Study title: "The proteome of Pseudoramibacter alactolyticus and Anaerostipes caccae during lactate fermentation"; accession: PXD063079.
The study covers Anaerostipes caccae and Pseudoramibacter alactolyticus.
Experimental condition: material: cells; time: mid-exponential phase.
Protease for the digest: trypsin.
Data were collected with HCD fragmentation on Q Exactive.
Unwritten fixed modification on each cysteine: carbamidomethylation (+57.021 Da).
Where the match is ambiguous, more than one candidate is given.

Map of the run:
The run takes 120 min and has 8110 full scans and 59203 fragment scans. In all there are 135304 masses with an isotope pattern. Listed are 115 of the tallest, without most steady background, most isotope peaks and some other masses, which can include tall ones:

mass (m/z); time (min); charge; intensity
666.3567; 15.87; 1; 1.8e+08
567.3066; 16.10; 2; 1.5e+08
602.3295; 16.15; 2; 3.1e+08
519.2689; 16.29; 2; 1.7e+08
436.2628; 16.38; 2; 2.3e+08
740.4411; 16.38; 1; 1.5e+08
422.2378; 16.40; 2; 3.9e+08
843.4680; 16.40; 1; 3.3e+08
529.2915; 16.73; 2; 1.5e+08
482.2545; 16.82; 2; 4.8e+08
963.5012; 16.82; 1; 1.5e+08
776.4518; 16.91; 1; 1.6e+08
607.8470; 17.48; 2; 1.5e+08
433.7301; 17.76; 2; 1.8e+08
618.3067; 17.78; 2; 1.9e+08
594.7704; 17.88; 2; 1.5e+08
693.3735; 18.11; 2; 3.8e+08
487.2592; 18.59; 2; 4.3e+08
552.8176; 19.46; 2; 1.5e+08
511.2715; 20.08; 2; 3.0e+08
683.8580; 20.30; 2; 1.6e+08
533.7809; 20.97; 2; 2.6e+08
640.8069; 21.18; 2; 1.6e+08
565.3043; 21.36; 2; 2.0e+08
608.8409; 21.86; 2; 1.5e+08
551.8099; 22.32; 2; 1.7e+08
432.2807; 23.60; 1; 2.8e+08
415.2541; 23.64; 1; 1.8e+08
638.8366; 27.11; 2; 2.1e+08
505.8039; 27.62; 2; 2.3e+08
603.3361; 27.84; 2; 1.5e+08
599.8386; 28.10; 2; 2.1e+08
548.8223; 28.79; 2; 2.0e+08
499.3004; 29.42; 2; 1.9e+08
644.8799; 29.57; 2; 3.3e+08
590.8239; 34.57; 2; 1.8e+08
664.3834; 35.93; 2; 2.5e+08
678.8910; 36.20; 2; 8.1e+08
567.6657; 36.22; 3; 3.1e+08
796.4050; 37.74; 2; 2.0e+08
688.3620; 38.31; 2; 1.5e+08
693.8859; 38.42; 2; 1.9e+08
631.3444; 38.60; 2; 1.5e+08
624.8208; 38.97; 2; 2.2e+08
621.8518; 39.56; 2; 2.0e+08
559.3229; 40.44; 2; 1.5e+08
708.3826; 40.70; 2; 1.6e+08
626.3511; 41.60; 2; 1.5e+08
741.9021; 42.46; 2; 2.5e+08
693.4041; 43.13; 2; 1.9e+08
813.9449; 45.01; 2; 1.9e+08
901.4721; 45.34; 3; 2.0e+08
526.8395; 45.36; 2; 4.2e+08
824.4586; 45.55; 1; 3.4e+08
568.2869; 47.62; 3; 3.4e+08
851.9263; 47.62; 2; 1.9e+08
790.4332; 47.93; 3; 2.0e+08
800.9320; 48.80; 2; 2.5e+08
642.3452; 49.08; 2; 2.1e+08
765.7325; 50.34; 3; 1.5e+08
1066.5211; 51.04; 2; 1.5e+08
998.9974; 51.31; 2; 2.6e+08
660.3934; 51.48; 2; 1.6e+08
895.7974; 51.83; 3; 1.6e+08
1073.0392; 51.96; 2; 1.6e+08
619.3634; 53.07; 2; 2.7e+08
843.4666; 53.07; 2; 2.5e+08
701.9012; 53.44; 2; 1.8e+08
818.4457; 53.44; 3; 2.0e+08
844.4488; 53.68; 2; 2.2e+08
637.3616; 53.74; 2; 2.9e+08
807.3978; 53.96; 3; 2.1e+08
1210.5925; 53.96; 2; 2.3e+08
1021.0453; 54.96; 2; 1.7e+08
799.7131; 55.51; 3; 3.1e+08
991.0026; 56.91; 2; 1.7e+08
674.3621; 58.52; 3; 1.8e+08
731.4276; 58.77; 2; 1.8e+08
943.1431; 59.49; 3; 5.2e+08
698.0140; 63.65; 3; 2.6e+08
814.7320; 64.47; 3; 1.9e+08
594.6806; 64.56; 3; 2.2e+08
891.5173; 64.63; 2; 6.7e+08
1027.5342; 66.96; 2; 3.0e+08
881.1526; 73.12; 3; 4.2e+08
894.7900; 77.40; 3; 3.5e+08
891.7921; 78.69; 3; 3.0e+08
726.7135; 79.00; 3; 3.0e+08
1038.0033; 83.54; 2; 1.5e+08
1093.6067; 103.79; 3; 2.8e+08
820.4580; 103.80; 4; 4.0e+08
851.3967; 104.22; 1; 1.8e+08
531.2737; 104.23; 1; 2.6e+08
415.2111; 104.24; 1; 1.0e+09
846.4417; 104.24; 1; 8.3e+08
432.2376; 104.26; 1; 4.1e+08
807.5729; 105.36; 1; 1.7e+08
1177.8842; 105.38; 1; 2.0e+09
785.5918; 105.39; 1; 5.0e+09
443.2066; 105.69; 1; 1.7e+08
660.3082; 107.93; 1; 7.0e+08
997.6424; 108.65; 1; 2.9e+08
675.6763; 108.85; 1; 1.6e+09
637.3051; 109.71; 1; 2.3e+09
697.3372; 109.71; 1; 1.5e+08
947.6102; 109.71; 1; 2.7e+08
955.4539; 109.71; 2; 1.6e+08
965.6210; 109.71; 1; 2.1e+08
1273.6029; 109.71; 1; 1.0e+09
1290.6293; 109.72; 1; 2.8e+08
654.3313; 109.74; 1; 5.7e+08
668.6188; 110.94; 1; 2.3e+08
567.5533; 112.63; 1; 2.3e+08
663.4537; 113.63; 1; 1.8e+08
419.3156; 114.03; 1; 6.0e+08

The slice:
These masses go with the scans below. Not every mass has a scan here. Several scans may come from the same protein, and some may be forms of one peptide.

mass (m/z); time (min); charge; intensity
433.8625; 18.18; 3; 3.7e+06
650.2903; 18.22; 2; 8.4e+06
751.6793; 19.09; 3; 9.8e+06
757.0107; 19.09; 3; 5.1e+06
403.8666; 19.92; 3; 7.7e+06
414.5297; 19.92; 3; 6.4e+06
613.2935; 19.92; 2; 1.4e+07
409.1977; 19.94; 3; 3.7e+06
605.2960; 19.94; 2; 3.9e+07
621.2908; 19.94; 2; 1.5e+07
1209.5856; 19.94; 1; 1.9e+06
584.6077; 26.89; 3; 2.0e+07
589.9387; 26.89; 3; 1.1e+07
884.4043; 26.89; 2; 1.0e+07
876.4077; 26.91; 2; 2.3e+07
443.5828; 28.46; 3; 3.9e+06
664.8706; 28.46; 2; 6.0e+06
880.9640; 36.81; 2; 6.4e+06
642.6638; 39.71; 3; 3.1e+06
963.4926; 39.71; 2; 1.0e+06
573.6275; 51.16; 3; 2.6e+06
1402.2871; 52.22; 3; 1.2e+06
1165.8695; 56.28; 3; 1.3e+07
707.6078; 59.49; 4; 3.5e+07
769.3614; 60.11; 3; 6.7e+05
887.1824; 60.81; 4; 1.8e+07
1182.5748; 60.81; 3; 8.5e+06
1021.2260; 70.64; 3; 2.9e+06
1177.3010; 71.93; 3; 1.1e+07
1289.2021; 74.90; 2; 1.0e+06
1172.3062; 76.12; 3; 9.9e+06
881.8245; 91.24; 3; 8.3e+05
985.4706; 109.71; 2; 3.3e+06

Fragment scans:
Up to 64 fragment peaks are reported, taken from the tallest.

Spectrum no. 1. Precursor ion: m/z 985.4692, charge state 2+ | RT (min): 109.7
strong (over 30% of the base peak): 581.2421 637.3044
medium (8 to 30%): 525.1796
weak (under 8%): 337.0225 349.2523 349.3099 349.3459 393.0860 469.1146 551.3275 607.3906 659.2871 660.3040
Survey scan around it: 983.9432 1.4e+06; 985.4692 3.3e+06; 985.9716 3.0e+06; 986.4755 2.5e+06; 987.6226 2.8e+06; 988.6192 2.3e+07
Assignments: none made
Top hit: no peptide assigned

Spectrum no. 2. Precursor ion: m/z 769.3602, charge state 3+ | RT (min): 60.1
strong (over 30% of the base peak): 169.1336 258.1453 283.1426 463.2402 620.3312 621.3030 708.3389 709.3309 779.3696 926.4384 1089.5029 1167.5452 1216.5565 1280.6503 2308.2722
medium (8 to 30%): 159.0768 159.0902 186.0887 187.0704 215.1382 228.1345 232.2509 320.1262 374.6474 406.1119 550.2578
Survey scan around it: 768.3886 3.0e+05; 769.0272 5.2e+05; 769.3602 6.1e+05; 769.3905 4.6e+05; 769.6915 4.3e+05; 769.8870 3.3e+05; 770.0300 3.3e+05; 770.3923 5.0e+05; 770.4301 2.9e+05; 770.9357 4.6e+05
Assignments:
159.0768	int. AS
186.0887	int. GQ
283.1426	a2+
320.1262	int. DGF
463.2402	y4+
550.2578	y5+
621.3030	y6+
708.3389	y7+
779.3696	y8+
926.4384	y9+
1089.5029	y10+
1216.5565	b11+
Top hit: FYDGFVFGSPVYFASASGQMK with an M+1 precursor
Certainty: highly likely
From: Flavin reductase (HMP0721_1830, E6MIJ5)

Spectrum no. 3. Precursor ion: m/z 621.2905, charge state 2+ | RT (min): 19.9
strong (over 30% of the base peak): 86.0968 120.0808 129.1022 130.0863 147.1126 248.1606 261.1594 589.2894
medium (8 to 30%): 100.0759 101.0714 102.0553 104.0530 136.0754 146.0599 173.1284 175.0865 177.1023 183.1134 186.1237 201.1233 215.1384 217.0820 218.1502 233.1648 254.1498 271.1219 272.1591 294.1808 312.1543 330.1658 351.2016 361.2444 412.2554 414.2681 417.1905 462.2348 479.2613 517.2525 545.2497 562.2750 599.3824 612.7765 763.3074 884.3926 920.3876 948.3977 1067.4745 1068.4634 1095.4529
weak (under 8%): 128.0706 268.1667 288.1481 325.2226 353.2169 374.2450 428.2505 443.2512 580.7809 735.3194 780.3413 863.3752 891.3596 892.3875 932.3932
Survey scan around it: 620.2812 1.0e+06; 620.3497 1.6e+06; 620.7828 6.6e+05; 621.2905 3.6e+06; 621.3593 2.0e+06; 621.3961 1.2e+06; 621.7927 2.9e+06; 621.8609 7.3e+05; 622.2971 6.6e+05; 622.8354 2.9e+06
Assignments:
101.0714	Imm-Q
102.0553	Imm-E
104.0530	Imm-M
120.0808	Imm-F
129.1022	y1-H2O+
130.0863	y1-NH3+
147.1126	y1+
271.1219	b2-NH3+
288.1481	b2+
294.1808	y2+
351.2016	y3+
417.1905	b3+
462.2348	y4-NH3+
479.2613	y4+
517.2525	a4+
545.2497	b4+
612.7765	prec-NH3++
948.3977	b7+
Top hit: MREQW[Dioxidation]QGFK
Certainty: highly likely
From: Formate acetyltransferase (pflB, E6MHQ6)

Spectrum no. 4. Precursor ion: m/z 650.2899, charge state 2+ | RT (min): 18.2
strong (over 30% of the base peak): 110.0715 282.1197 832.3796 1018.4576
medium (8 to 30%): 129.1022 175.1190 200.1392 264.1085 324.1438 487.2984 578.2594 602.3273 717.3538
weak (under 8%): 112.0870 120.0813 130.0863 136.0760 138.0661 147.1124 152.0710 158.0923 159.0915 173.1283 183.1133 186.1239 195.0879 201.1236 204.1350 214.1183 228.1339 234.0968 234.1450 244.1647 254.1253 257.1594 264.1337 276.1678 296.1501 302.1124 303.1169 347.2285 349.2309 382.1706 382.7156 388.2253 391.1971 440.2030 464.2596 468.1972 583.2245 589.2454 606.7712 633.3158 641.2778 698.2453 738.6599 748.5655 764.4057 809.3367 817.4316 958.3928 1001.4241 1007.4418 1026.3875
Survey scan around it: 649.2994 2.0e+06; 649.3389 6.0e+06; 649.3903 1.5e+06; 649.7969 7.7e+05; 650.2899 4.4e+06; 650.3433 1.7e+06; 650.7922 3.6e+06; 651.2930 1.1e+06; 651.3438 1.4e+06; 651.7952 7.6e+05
Assignments:
110.0715	Imm-H
112.0870	Imm-R-NH3
158.0923	y1-NH3+
159.0915	Imm-W
175.1190	y1+
186.1239	int. VN-CO
195.0879	int. GH
214.1183	int. VN
254.1253	a3+
257.1594	y2-NH3+
264.1085	b3-H2O+
282.1197	b3+
296.1501	int. HW-CO
302.1124	int. WD
324.1438	int. HW
388.2253	y3+
440.2030	a4+
468.1972	b4+
487.2984	y4+
578.2594	y9++
583.2245	b5+
602.3273	y5+
606.7712	y10++
641.2778	prec-H2O++
698.2453	b6+
717.3538	y6+
832.3796	y7+
1001.4241	y8-NH3+
1018.4576	y8+
1026.3875	b9+
Top hit: SGHWDDDVNVR
Certainty: almost certain
From: Formate acetyltransferase (pflB, E6MHQ6)

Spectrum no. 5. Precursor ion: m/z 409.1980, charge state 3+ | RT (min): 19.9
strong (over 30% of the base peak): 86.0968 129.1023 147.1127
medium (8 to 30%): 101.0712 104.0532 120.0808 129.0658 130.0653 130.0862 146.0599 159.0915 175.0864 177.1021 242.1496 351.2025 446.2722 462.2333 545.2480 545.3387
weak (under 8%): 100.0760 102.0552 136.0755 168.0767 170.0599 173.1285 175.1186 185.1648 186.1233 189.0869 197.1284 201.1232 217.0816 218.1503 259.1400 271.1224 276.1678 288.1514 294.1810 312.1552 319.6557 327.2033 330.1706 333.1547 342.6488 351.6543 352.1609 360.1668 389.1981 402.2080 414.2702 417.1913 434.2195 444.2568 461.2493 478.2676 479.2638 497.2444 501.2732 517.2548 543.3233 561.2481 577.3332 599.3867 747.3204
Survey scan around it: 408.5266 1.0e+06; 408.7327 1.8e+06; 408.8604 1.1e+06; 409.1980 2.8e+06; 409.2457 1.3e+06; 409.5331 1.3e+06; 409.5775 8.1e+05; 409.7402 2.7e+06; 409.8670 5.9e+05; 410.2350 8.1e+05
Relative to scan 3, the neutral mass is about 15.99 Da lighter. Recurring here: that scan's b2+, b3+, b4+, y1+, y2+, y3+ and y4+.
Assignments:
101.0712	Imm-Q
102.0552	Imm-E
104.0532	Imm-M
120.0808	Imm-F
129.1023	y1-H2O+
130.0862	y1-NH3+
147.1127	y1+
159.0915	Imm-W
271.1224	b2-NH3+
288.1514	b2+
294.1810	y2+
333.1547	int. QGF
351.2025	y3+
389.1981	a3+
417.1913	b3+
461.2493	y4-H2O+
462.2333	y4-NH3+
479.2638	y4+
517.2548	a4+
545.2480	b4+
747.3204	b5+
Top hit: MREQW[Oxidation]QGFK
Certainty: more likely than not
Also possible: M[Oxidation]REQWQGFK [less likely]
The site of the modification is ambiguous.
From: Formate acetyltransferase (pflB, E6MHQ6)

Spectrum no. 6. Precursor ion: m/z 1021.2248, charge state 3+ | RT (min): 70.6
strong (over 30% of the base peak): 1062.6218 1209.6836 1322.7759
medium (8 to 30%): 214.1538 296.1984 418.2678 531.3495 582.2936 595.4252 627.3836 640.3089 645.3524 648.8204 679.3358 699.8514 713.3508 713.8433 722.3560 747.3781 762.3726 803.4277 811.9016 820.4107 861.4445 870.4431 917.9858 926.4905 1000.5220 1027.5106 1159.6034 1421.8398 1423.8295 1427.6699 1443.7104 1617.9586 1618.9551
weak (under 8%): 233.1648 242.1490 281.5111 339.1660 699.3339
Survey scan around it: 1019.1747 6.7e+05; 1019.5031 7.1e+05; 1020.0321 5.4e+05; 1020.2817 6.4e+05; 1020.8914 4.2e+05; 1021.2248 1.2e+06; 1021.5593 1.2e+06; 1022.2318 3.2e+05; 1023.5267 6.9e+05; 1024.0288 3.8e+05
Assignments:
214.1538	a2+
242.1490	b2+
296.1984	int. PVV
339.1660	b3-H2O+
418.2678	y4+
531.3495	y5+
582.2936	b5-NH3+
640.3089	b11-NH3++
648.8204	b11++
713.3508	b12-H2O++
713.8433	b12-NH3++
722.3560	b12++
762.3726	b13-NH3++
811.9016	b14-NH3++
820.4107	b14++
861.4445	b15-NH3++
917.9858	b16-NH3++
926.4905	b16++
1027.5106	b9-NH3+
1062.6218	y10+
1209.6836	y11+
1322.7759	y12+
1421.8398	y13+
1443.7104	b12+
1617.9586	y15+
1618.9551	y15+ isotope
Top hit: QLDKNLANFHDFPVVIFPSFTVLSAIK with an M+1 precursor
Certainty: highly likely
From: Triosephosphate isomerase (tpiA, E6MG41)

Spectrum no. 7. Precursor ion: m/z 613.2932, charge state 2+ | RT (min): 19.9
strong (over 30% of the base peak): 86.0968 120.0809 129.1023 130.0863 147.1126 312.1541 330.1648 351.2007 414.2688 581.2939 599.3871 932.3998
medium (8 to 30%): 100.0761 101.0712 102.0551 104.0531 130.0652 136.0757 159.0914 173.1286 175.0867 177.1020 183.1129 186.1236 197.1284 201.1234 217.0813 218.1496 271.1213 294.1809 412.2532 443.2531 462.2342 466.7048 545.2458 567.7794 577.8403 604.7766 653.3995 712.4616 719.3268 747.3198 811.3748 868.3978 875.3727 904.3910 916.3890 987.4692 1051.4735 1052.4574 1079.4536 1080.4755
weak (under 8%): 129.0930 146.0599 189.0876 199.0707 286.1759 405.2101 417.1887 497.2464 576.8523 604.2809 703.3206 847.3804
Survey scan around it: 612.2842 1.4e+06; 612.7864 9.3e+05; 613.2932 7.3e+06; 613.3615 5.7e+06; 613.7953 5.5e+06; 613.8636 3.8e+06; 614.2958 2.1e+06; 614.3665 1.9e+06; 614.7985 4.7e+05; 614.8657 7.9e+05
Against scan 3, this peptide measures about 15.99 Da lighter. Shared peaks include that scan's b3+, b4+, y1+, y2+ and y3+. Shifted by that mass: that scan's b7+ to 932.3998.
Assignments:
101.0712	Imm-Q
102.0551	Imm-E
104.0531	Imm-M
120.0809	Imm-F
129.1023	y1-H2O+
130.0863	y1-NH3+
147.1126	y1+
159.0914	Imm-W
271.1213	b2-NH3+
294.1809	y2+
351.2007	y3+
417.1887	b3+
462.2342	y4-NH3+
466.7048	b7++
545.2458	b4+
604.2809	prec-H2O++
604.7766	prec-NH3++
719.3268	a5+
747.3198	b5+
847.3804	a6+
875.3727	b6+
932.3998	b7+
1051.4735	a8+
1079.4536	b8+
Top hit: MREQW[Oxidation]QGFK
Certainty: highly likely
Also possible: M[Oxidation]REQWQGFK [less likely]
The site of the modification is ambiguous.
From: Formate acetyltransferase (pflB, E6MHQ6)

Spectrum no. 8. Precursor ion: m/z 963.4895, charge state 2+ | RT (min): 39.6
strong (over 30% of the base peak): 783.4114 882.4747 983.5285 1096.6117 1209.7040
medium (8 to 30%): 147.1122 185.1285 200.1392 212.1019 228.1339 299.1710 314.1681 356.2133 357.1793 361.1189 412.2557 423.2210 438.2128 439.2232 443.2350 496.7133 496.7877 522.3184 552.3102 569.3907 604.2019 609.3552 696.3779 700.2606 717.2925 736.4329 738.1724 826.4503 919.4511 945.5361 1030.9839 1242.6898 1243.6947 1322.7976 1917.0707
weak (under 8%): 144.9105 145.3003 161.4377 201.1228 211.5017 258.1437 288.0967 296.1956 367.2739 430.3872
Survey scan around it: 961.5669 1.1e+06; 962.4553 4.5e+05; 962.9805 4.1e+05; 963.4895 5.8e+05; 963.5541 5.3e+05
Assignments:
200.1392	int. NL-CO
201.1228	int. TV
228.1339	int. NL
357.1793	int. ENL
361.1189	b3+
522.3184	y4+
604.2019	b5+
609.3552	y5+
696.3779	y6+
700.2606	b6-NH3+
717.2925	b6+
783.4114	y7+
882.4747	y8+
983.5285	y9+
1096.6117	y10+
1209.7040	y11+
1322.7976	y12+
Top hit: MDNENLLLTVSSSPHIR
Certainty: almost certain
From: Ion-translocating oxidoreductase complex subunit D (rnfD, E6MFT1)

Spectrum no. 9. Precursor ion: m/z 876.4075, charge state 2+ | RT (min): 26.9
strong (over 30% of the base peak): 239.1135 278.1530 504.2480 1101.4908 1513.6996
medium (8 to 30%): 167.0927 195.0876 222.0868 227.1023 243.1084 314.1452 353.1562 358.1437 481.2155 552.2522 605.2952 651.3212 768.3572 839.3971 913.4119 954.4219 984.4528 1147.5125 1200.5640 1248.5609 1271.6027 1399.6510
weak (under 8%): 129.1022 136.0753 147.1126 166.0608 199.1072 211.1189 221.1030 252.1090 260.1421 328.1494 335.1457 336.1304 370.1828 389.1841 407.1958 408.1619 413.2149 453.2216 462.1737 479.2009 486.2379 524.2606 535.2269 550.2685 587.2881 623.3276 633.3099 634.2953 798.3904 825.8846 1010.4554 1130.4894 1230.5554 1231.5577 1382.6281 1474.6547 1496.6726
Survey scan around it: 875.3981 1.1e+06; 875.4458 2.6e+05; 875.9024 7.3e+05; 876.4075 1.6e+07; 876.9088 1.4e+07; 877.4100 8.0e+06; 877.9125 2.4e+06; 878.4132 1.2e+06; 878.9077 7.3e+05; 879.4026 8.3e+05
Assignments:
129.1022	y1-H2O+
136.0753	Imm-Y
147.1126	y1+
199.1072	int. TP
211.1189	a2+
221.1030	b2-H2O+
227.1023	int. PE
239.1135	b2+
243.1084	int. NQ
252.1090	int. HN
260.1421	y2-H2O+
278.1530	y2+
314.1452	int. NQA
328.1494	int. TPE
335.1457	b3-H2O+
336.1304	b3-NH3+
353.1562	b3+
358.1437	int. PEM
389.1841	y3-H2O+
407.1958	y3+
413.2149	int. NQAV
453.2216	a4+
481.2155	b4+
486.2379	y4-H2O+
504.2480	y4+
524.2606	a5+
535.2269	b5-NH3+
552.2522	b5+
587.2881	y5-H2O+
605.2952	y5+
623.3276	a6+
633.3099	b6-H2O+
634.2953	b6-NH3+
651.3212	b6+
768.3572	y6+
798.3904	b7+
825.8846	y14++
839.3971	y7+
913.4119	b8+
954.4219	y8+
984.4528	b9+
1101.4908	y9+
1130.4894	b10-NH3+
1147.5125	b10+
1200.5640	y10+
1230.5554	b11-H2O+
1231.5577	b11-H2O+ isotope
1248.5609	b11+
1271.6027	y11+
1382.6281	y12-NH3+
1399.6510	y12+
1474.6547	b13+
1496.6726	y13-NH3+
1513.6996	y13+
Top hit: THNQAVFDAYTPEMK
Certainty: almost certain
From: Formate acetyltransferase (pflB, E6MHQ6)

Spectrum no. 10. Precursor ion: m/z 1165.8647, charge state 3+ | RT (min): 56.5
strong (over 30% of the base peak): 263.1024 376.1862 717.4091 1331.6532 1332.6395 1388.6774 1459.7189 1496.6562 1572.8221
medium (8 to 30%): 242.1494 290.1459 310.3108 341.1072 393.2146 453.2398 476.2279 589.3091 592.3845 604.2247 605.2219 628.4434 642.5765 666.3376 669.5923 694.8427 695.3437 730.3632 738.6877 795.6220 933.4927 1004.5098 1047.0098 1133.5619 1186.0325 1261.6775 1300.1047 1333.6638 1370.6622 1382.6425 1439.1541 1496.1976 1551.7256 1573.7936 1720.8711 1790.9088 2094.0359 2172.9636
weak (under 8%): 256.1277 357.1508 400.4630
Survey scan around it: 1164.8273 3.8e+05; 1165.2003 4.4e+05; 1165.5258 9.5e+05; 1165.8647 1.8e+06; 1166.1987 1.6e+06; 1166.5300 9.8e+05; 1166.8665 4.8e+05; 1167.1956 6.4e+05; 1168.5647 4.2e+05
Assignments:
242.1494	int. IQ
256.1277	int. GPT
263.1024	b2+
290.1459	y2+
376.1862	b3+
476.2279	y3+
589.3091	y4+
666.3376	y11++
694.8427	y12++
695.3437	y12++ isotope
717.4091	y5+
730.3632	y13++
933.4927	y7+
1004.5098	y8+
1133.5619	y9+
1300.1047	y23++
1331.6532	y11+
1370.6622	y12-H2O+
1388.6774	y12+
1439.1541	y25++
1459.7189	y13+
1572.8221	y14+
1790.9088	y16+
Top hit: DFIQNN[Deamidated]YTQYDGDEAFLAGPTEATDKLWDR with an M+1 precursor
Certainty: about even
Also possible: DFIQN[Deamidated]NYTQYDGDEAFLAGPTEATDKLWDR with an M+1 precursor [less likely]; DFIQNNYTQYDGDEAFLAGPTEATDKLWDR with an M+2 precursor [less likely]
The 1 Da shift has two readings: isotope or deamidation.
From: Formate acetyltransferase (pflB, E6MHQ6)

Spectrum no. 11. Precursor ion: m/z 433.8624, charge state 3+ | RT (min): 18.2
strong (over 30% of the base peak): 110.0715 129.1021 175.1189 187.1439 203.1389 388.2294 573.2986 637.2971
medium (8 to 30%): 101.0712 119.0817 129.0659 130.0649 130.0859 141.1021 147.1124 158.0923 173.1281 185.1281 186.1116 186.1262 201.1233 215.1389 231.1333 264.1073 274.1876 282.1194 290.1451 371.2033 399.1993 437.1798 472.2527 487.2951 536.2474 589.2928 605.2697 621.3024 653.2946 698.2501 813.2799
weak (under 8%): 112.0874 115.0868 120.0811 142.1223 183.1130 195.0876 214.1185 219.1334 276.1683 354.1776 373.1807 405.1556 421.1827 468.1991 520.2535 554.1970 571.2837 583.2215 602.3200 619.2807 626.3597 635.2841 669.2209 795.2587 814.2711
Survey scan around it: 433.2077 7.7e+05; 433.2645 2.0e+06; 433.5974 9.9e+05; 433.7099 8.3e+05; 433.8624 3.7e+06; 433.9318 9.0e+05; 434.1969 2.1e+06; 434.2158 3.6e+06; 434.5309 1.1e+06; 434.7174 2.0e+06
The same neutral mass as scan 4, at another charge and at about the same time. Shared peaks include that scan's b3+, b4+, b5+, b6+, y1+, y3+, y4+ and y5+.
Assignments:
110.0715	Imm-H
112.0874	Imm-R-NH3
158.0923	y1-NH3+
175.1189	y1+
264.1073	b3-H2O+
274.1876	y2+
282.1194	b3+
371.2033	y3-NH3+
388.2294	y3+
468.1991	b4+
487.2951	y4+
554.1970	int. HWDD
583.2215	b5+
602.3200	y5+
698.2501	b6+
795.2587	b7-H2O+
813.2799	b7+
Top hit: SGHWDDDVNVR
Certainty: almost certain
From: Formate acetyltransferase (pflB, E6MHQ6)

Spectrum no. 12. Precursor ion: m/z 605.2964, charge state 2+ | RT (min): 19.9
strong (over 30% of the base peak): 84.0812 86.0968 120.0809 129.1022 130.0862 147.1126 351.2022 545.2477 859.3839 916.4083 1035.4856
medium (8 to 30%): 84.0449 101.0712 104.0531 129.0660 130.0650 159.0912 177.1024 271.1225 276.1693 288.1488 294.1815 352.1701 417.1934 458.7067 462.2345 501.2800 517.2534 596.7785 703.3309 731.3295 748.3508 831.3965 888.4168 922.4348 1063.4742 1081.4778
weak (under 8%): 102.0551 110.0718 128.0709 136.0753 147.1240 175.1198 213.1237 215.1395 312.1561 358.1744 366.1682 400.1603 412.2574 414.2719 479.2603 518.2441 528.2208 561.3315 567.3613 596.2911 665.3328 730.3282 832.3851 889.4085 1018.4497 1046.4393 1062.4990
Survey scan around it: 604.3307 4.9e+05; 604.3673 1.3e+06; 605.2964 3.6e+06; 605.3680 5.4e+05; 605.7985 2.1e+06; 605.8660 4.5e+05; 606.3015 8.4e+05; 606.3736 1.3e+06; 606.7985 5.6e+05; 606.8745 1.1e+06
Relative to scan 7, the neutral mass is about 15.99 Da lighter. Recurring here: that scan's b3+, b4+, y1+, y2+ and y3+. Shifted by that mass, divided by the ion's charge: scan 7's b5+ to 731.3295, b6+ to 859.3839, b7+ to 916.4083, b7++ to 458.7067, b8+ to 1063.4742.
Assignments:
84.0449	Imm-E-H2O
84.0812	Imm-K-NH3
101.0712	Imm-Q
102.0551	Imm-E
104.0531	Imm-M
120.0809	Imm-F
129.1022	y1-H2O+
130.0862	y1-NH3+
147.1126	y1+
159.0912	Imm-W
271.1225	b2-NH3+
276.1693	y2-H2O+
288.1488	b2+
294.1815	y2+
351.2022	y3+
366.1682	b5++
400.1603	b3-NH3+
417.1934	b3+
458.7067	b7++
462.2345	y4-NH3+
479.2603	y4+
517.2534	a4+
528.2208	b4-NH3+
545.2477	b4+
596.2911	prec-H2O++
596.7785	prec-NH3++
665.3328	y5+
703.3309	a5+
731.3295	b5+
831.3965	a6+
859.3839	b6+
888.4168	a7+
916.4083	b7+
922.4348	y7+
1035.4856	a8+
1046.4393	b8-NH3+
1063.4742	b8+
Top hit: MREQWQGFK
Certainty: almost certain
From: Formate acetyltransferase (pflB, E6MHQ6)

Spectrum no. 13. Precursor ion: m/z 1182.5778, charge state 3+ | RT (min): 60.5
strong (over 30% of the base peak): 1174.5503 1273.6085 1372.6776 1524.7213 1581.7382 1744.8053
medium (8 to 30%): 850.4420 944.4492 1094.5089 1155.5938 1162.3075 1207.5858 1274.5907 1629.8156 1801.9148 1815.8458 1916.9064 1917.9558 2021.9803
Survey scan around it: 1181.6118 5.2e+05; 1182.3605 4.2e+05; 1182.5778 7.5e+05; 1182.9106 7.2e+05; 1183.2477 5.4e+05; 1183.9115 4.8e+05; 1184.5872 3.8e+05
Assignments:
850.4420	y7+
944.4492	b9+
1094.5089	y9+
1174.5503	b11+
1207.5858	y10+
1273.6085	b12+
1372.6776	b13+
1524.7213	y13+
1581.7382	y14+
1629.8156	b16+
1744.8053	y15+
1801.9148	b18+
1815.8458	y16+
1916.9064	y17+
2021.9803	b20+
Top hit: AKGGVLECETEVVSGLTAYGPGYIDESMKDLEK
Certainty: highly likely
From: Formate acetyltransferase (pflB, E6MHQ6)

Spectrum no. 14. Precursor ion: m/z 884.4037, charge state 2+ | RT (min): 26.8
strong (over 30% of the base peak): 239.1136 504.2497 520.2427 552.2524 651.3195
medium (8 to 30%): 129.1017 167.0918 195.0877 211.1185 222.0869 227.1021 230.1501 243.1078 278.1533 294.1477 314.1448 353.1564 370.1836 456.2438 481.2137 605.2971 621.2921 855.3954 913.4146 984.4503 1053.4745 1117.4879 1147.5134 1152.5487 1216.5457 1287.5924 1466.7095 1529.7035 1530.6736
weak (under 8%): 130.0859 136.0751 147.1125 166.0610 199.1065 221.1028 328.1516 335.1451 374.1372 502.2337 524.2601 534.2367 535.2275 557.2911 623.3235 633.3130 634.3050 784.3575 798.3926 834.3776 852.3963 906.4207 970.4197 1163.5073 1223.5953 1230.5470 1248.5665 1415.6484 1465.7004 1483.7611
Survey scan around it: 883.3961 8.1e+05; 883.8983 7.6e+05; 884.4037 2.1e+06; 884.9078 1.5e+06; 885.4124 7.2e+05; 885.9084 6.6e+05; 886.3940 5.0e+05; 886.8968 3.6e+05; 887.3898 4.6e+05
Relative to scan 9, this peptide measures about 15.99 Da heavier. The peaks in common include that scan's b5+, b6+, b7+, b8+, b9+, b10+, b11+ and y1+. Shifted by that mass: that scan's y2+ to 294.1477, y4+ to 520.2427, y5+ to 621.2921, y6+ to 784.3575, y7+ to 855.3954.
Assignments:
129.1017	y1-H2O+
130.0859	y1-NH3+
136.0751	Imm-Y
147.1125	y1+
199.1065	int. TP
211.1185	a2+
221.1028	b2-H2O+
227.1021	int. PE
230.1501	y2-CH4SO+
239.1136	b2+
243.1078	int. NQ
294.1477	y2+
314.1448	int. NQA
328.1516	int. TPE
335.1451	b3-H2O+
353.1564	b3+
374.1372	int. PEM[Oxidation]
456.2438	y4-CH4SO+
481.2137	b4+
502.2337	y4-H2O+
520.2427	y4+
524.2601	a5+
534.2367	b5-H2O+
535.2275	b5-NH3+
552.2524	b5+
557.2911	y5-CH4SO+
621.2921	y5+
623.3235	a6+
633.3130	b6-H2O+
651.3195	b6+
784.3575	y6+
798.3926	b7+
855.3954	y7+
906.4207	y8-CH4SO+
913.4146	b8+
970.4197	y8+
984.4503	b9+
1117.4879	y9+
1147.5134	b10+
1152.5487	y10-CH4SO+
1216.5457	y10+
1223.5953	y11-CH4SO+
1230.5470	b11-H2O+
1248.5665	b11+
1287.5924	y11+
1415.6484	y12+
1465.7004	y13-CH4SO+
1466.7095	y13-CH4SO+ isotope
1529.7035	y13+
Top hit: THNQAVFDAYTPEM[Oxidation]K
Certainty: almost certain
From: Formate acetyltransferase (pflB, E6MHQ6)

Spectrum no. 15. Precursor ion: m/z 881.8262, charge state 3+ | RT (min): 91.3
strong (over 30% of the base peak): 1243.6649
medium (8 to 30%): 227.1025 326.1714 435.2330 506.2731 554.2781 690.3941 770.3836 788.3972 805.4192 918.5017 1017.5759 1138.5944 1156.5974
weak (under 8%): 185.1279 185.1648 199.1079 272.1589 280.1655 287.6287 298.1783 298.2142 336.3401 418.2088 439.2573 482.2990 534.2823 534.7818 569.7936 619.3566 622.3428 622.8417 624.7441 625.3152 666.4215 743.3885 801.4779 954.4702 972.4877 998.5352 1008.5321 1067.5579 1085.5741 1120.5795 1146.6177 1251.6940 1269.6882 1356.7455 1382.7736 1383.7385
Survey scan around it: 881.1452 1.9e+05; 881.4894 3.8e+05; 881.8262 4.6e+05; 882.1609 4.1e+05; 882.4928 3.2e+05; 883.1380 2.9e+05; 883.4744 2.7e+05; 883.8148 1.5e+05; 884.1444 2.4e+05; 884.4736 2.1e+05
Assignments: none made
Top hit: none found

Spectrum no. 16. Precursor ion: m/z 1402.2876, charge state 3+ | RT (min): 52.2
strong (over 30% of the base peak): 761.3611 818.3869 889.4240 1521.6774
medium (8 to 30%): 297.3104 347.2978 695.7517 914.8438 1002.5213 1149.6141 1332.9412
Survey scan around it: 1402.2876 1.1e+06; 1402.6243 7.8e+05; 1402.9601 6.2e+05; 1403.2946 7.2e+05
Assignments:
761.3611	y7+
818.3869	y8+
889.4240	y9+
1002.5213	y10+
1521.6774	y15+
Top hit: SGHWDDDVNVRDFIQNNYTQYDGDEAFLAGPTEATDK with an M+1 precursor
Certainty: about even
From: Formate acetyltransferase (pflB, E6MHQ6), if the peptide is right

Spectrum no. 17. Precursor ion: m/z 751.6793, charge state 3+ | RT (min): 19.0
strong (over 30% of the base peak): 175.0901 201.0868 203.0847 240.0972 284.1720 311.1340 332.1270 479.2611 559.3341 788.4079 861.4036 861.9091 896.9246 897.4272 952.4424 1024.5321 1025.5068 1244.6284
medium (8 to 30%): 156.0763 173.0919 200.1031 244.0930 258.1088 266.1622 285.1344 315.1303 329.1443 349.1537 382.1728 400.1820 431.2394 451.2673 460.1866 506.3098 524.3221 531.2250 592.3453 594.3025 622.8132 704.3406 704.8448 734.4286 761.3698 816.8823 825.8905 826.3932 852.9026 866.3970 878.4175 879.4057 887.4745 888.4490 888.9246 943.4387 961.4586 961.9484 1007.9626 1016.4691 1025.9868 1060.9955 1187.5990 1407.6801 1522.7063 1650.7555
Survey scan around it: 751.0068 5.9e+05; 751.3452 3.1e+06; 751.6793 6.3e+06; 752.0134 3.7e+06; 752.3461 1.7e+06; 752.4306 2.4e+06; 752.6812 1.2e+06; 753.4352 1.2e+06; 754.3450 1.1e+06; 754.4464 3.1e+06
Assignments:
173.0919	int. AE-CO
175.0901	a2+
200.1031	int. QA
201.0868	int. AE
203.0847	b2+
240.0972	int. EQ-H2O
244.0930	int. EN
258.1088	int. EQ
266.1622	y2-H2O+
284.1720	y2+
285.1344	int. FH
311.1340	int. AEQ-H2O
315.1303	int. AEN
329.1443	int. AEQ
332.1270	b3+
400.1820	int. AEQA
431.2394	y3+
460.1866	b4+
531.2250	b5+
559.3341	y4+
594.3025	y9++
622.8132	y10++
704.3406	y11++
704.8448	y11++ isotope
761.3698	y12++
788.4079	y6+
816.8823	y13-H2O++
825.8905	y13++
826.3932	y13++ isotope
852.9026	y14-NH3++
861.4036	y14++
861.9091	y14++ isotope
887.4745	y7+
896.9246	y15++
897.4272	y15++ isotope
952.4424	y16-NH3++
1016.4691	y17-H2O++
1024.5321	y8+
1060.9955	y18++
1187.5990	y9+
1244.6284	y10+
1407.6801	y11+
1650.7555	y13+
Top hit: MAEQAAENYGYHVNDKFHK with an M+1 precursor
Certainty: almost certain
From: Formate acetyltransferase (pflB, E6MHQ6)

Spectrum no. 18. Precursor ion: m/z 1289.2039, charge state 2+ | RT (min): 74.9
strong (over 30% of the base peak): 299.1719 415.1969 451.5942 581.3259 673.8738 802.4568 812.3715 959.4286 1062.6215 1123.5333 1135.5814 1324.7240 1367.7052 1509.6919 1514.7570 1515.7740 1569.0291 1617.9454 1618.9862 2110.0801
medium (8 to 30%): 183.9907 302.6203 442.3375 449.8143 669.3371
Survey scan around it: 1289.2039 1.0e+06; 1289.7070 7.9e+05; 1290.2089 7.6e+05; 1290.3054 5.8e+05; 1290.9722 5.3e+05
Assignments:
299.1719	b3+
812.3715	b7+
959.4286	b8+
1062.6215	y10+
1367.7052	b12+
1514.7570	b13+
1617.9454	y15+
Top hit: NLANFHDFPVVIFPSFTVLSAIK with an M+1 precursor
Certainty: about even
From: Triosephosphate isomerase (tpiA, E6MG41), if the peptide is right

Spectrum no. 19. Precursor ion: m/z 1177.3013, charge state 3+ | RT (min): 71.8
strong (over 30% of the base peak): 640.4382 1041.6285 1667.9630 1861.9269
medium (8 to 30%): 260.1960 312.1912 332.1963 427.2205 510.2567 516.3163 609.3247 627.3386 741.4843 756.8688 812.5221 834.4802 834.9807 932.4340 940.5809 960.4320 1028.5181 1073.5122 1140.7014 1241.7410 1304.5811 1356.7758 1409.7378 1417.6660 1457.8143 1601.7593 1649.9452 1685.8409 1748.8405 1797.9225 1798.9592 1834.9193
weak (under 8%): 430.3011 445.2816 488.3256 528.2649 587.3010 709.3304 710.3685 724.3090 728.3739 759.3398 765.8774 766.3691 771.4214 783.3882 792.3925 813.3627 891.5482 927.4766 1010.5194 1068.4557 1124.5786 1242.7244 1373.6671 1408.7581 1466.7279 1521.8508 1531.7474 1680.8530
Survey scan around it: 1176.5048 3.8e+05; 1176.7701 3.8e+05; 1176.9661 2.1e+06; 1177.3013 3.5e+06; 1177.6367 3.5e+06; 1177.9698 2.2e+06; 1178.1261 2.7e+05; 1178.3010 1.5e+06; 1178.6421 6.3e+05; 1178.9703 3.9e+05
Assignments:
260.1960	y2+
312.1912	int. PLT
332.1963	b3+
427.2205	int. PLTD
430.3011	y4+
445.2816	b4+
488.3256	a5+
516.3163	b5+
528.2649	int. PLTDT
640.4382	y6+
741.4843	y7+
756.8688	b14-H2O++
765.8774	b14++
771.4214	b7-H2O+
792.3925	b15-H2O++
812.5221	y8+
834.4802	y16++
834.9807	y16++ isotope
940.5809	y9+
1041.6285	y10+
1124.5786	b10+
1140.7014	y11+
1241.7410	y12+
1356.7758	y13+
1457.8143	y14+
1649.9452	y16-H2O+
1667.9630	y16+
1748.8405	b16+
1797.9225	b17-CH4SO+
1861.9269	b17+
Top hit: AFLLASWPTHM[Oxidation]TGTAFIPLTDTVTQATPLGILK with an M+1 precursor
Certainty: highly likely
From: Ion-translocating oxidoreductase complex subunit D (rnfD, E6MFT1)

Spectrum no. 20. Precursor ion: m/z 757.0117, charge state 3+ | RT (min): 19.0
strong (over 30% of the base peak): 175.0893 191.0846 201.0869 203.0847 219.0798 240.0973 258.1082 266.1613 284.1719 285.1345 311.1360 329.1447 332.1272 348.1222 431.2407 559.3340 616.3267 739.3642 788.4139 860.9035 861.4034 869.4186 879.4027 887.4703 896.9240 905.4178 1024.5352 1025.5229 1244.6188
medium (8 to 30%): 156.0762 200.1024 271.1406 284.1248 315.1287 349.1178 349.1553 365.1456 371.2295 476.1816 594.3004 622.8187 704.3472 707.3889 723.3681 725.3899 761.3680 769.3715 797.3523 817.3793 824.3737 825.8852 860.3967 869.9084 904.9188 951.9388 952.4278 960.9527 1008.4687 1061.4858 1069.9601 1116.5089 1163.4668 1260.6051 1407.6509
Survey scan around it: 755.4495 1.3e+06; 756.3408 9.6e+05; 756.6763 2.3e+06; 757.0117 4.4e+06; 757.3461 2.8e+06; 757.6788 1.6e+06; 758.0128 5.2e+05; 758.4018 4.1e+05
Assignments:
191.0846	a2+
200.1024	int. QA
201.0869	int. AE
219.0798	b2+
240.0973	int. EQ-H2O
258.1082	int. EQ
266.1613	y2-H2O+
271.1406	int. QAA
284.1248	b3-CH4SO+
284.1719	y2+
285.1345	int. FH
311.1360	int. AEQ-H2O
315.1287	int. AEN
329.1447	int. AEQ
348.1222	b3+
431.2407	y3+
476.1816	b4+
559.3340	y4+
594.3004	y9++
622.8187	y10++
704.3472	y11++
761.3680	y12++
788.4139	y6+
817.3793	y13-NH3++
825.8852	y13++
861.4034	y14++
887.4703	y7+
896.9240	y15++
951.9388	y16-H2O++
952.4278	y16-NH3++
960.9527	y16++
1024.5352	y8+
1244.6188	y10+
Top hit: M[Oxidation]AEQAAENYGYHVNDKFHK with an M+1 precursor
Certainty: almost certain
From: Formate acetyltransferase (pflB, E6MHQ6)

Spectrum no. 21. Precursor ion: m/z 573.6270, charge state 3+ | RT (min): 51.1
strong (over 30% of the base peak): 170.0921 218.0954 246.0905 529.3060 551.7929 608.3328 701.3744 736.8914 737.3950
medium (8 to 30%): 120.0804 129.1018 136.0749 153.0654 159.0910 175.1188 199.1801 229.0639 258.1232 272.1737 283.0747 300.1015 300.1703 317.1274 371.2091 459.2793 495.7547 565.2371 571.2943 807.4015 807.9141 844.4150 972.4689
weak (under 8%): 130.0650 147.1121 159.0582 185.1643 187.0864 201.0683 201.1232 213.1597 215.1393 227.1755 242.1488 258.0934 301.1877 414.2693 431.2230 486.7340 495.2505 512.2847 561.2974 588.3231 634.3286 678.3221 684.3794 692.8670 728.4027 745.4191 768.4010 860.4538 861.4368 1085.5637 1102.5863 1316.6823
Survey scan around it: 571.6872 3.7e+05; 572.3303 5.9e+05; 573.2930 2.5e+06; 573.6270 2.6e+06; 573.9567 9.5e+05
Assignments:
159.0910	Imm-W
175.1188	y1+
199.1801	int. LL-CO
218.0954	a2+
227.1755	int. LL
229.0639	b2-NH3+
242.1488	int. LQ
246.0905	b2+
258.1232	int. AW
272.1737	int. WL-CO
300.1015	b3-NH3+
300.1703	int. WL
317.1274	b3+
371.2091	int. AWL
431.2230	y7++
459.2793	y4+
486.7340	y8-NH3++
495.2505	y8++
495.7547	y8++ isotope
551.7929	y9++
571.2943	y5-NH3+
588.3231	y5+
608.3328	y10++
684.3794	y6-NH3+
692.8670	y11-NH3++
701.3744	y11++
736.8914	y12++
737.3950	y12++ isotope
844.4150	y7-NH3+
861.4368	y7+
972.4689	y8-NH3+
1102.5863	y9+
Top hit: NMAWLLQCIEAGRR with an M+1 precursor
Certainty: almost certain
From: Flavin reductase (HMP0721_1830, E6MIJ5)

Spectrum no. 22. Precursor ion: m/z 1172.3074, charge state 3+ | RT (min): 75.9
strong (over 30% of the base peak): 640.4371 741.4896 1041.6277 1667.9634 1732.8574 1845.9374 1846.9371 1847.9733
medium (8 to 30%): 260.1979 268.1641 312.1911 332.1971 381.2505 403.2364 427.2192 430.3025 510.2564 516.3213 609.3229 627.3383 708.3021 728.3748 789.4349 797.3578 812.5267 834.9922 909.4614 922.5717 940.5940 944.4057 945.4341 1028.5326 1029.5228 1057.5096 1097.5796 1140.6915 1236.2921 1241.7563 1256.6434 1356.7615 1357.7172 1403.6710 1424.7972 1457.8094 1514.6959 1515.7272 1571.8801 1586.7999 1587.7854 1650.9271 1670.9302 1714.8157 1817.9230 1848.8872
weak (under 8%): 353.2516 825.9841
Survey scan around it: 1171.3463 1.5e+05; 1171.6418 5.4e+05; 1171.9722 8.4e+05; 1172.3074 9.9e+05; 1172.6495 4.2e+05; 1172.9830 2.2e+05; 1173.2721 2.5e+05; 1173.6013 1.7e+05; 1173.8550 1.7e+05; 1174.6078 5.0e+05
Assignments:
260.1979	y2+
268.1641	int. PLG
312.1911	int. PLT
332.1971	b3+
381.2505	int. PLGI
427.2192	int. PLTD
430.3025	y4+
516.3213	b5+
627.3383	int. PLTDTV
640.4371	y6+
741.4896	y7+
789.4349	b7+
812.5267	y8+
825.9841	y16-NH3++
922.5717	y9-H2O+
940.5940	y9+
1028.5326	b19++
1041.6277	y10+
1140.6915	y11+
1241.7563	y12+
1356.7615	y13+
1457.8094	y14+
1650.9271	y16-NH3+
1667.9634	y16+
1714.8157	b16-H2O+
1732.8574	b16+
1845.9374	b17+
1846.9371	b17+ isotope
Top hit: AFLLASWPTHMTGTAFIPLTDTVTQATPLGILK with an M+2 precursor
Certainty: almost certain
From: Ion-translocating oxidoreductase complex subunit D (rnfD, E6MFT1)

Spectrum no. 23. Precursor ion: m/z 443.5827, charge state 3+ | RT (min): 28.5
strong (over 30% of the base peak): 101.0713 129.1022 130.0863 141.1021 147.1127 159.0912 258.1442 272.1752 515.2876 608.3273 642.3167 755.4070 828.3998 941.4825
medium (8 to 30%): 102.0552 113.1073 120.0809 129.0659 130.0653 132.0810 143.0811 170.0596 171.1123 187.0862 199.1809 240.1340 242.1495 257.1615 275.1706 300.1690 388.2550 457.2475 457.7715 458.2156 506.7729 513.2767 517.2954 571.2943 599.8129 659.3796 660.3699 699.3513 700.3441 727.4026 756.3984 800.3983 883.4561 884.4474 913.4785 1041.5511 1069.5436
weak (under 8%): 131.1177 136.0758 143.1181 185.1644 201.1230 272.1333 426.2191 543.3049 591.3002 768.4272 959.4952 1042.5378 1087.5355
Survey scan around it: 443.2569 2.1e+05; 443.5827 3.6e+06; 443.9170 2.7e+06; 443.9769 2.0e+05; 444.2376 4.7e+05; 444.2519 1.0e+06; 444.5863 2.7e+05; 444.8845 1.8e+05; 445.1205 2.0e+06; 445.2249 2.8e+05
Assignments:
101.0713	Imm-Q
102.0552	Imm-E
129.1022	y1-H2O+
130.0863	y1-NH3+
147.1127	y1+
159.0912	Imm-W
257.1615	y2-H2O+
258.1442	y2-NH3+
272.1752	a2+
275.1706	y2+
300.1690	b2+
388.2550	y3+
457.7715	y7++
458.2156	int. WDR
506.7729	y8-NH3++
513.2767	int. DRLQ
515.2876	y8++
517.2954	y4+
543.3049	a4+
571.2943	b4+
599.8129	y9-NH3++
608.3273	y9++
941.4825	b7+
Top hit: LWDRLQELQK
Certainty: almost certain
From: Formate acetyltransferase (pflB, E6MHQ6)

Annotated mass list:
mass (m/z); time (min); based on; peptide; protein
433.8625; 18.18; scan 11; SGHWDDDVNVR; pflB
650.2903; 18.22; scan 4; SGHWDDDVNVR; pflB
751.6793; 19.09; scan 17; MAEQAAENYGYHVNDKFHK with an M+1 precursor; pflB
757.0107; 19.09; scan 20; M[Oxidation]AEQAAENYGYHVNDKFHK with an M+1 precursor; pflB
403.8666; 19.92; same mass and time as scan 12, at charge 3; MREQWQGFK; pflB
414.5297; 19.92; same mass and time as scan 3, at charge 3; MREQW[Dioxidation]QGFK; pflB
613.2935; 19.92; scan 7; MREQW[Oxidation]QGFK (site uncertain); pflB
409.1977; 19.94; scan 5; MREQW[Oxidation]QGFK (site uncertain); pflB
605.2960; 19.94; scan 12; MREQWQGFK; pflB
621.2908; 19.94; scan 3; MREQW[Dioxidation]QGFK; pflB
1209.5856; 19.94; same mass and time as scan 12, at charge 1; MREQWQGFK; pflB
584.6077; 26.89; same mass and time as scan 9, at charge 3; THNQAVFDAYTPEMK; pflB
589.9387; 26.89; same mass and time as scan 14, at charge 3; THNQAVFDAYTPEM[Oxidation]K; pflB
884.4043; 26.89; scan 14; THNQAVFDAYTPEM[Oxidation]K; pflB
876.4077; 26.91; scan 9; THNQAVFDAYTPEMK; pflB
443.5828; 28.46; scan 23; LWDRLQELQK; pflB
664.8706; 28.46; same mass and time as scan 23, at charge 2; LWDRLQELQK; pflB
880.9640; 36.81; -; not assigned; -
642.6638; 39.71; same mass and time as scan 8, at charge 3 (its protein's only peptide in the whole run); MDNENLLLTVSSSPHIR; rnfD (rests on one peptide)
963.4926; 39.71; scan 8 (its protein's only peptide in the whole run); MDNENLLLTVSSSPHIR; rnfD (rests on one peptide)
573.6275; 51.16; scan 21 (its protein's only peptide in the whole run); NMAWLLQCIEAGRR with an M+1 precursor; Flavin reductase (E6MIJ5) (rests on one peptide)
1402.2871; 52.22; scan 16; SGHWDDDVNVRDFIQNNYTQYDGDEAFLAGPTEATDK with an M+1 precursor (only a guess); pflB, if the peptide is right
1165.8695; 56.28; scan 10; DFIQNN[Deamidated]YTQYDGDEAFLAGPTEATDKLWDR with an M+1 precursor (uncertain); pflB
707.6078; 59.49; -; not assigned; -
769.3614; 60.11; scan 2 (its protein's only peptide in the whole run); FYDGFVFGSPVYFASASGQMK with an M+1 precursor; Flavin reductase (E6MIJ5) (rests on one peptide)
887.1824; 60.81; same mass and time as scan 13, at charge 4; AKGGVLECETEVVSGLTAYGPGYIDESMKDLEK; pflB
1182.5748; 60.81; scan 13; AKGGVLECETEVVSGLTAYGPGYIDESMKDLEK; pflB
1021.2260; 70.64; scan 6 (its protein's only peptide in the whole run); QLDKNLANFHDFPVVIFPSFTVLSAIK with an M+1 precursor; tpiA (rests on one peptide)
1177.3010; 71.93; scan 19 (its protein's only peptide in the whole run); AFLLASWPTHM[Oxidation]TGTAFIPLTDTVTQATPLGILK with an M+1 precursor; rnfD (rests on one peptide)
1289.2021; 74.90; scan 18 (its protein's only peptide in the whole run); NLANFHDFPVVIFPSFTVLSAIK with an M+1 precursor (uncertain); tpiA, if the peptide is right (rests on one peptide)
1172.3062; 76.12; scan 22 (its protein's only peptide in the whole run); AFLLASWPTHMTGTAFIPLTDTVTQATPLGILK with an M+2 precursor; rnfD (rests on one peptide)
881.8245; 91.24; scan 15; not assigned; -
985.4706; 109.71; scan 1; not assigned; -

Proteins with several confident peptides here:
- Scans 2 and 21: 2 peptides of Flavin reductase (HMP0721_1830, E6MIJ5). These scans cover residues 113-133 and 218-231 of its 249 residues.
- Scans 3, 4, 5, 7, 9, 10, 11, 12, 13, 14, 17, 20 and 23: 7 peptides of Formate acetyltransferase (pflB, E6MHQ6). These scans cover residues 1-56, 60-92, 114-132 and 140-154 of its 748 residues. Scan 16 may belong here too.
- Scans 8, 19 and 22: 2 peptides of Ion-translocating oxidoreductase complex subunit D (rnfD, E6MFT1). These scans cover residues 1-17 and 132-164 of its 327 residues.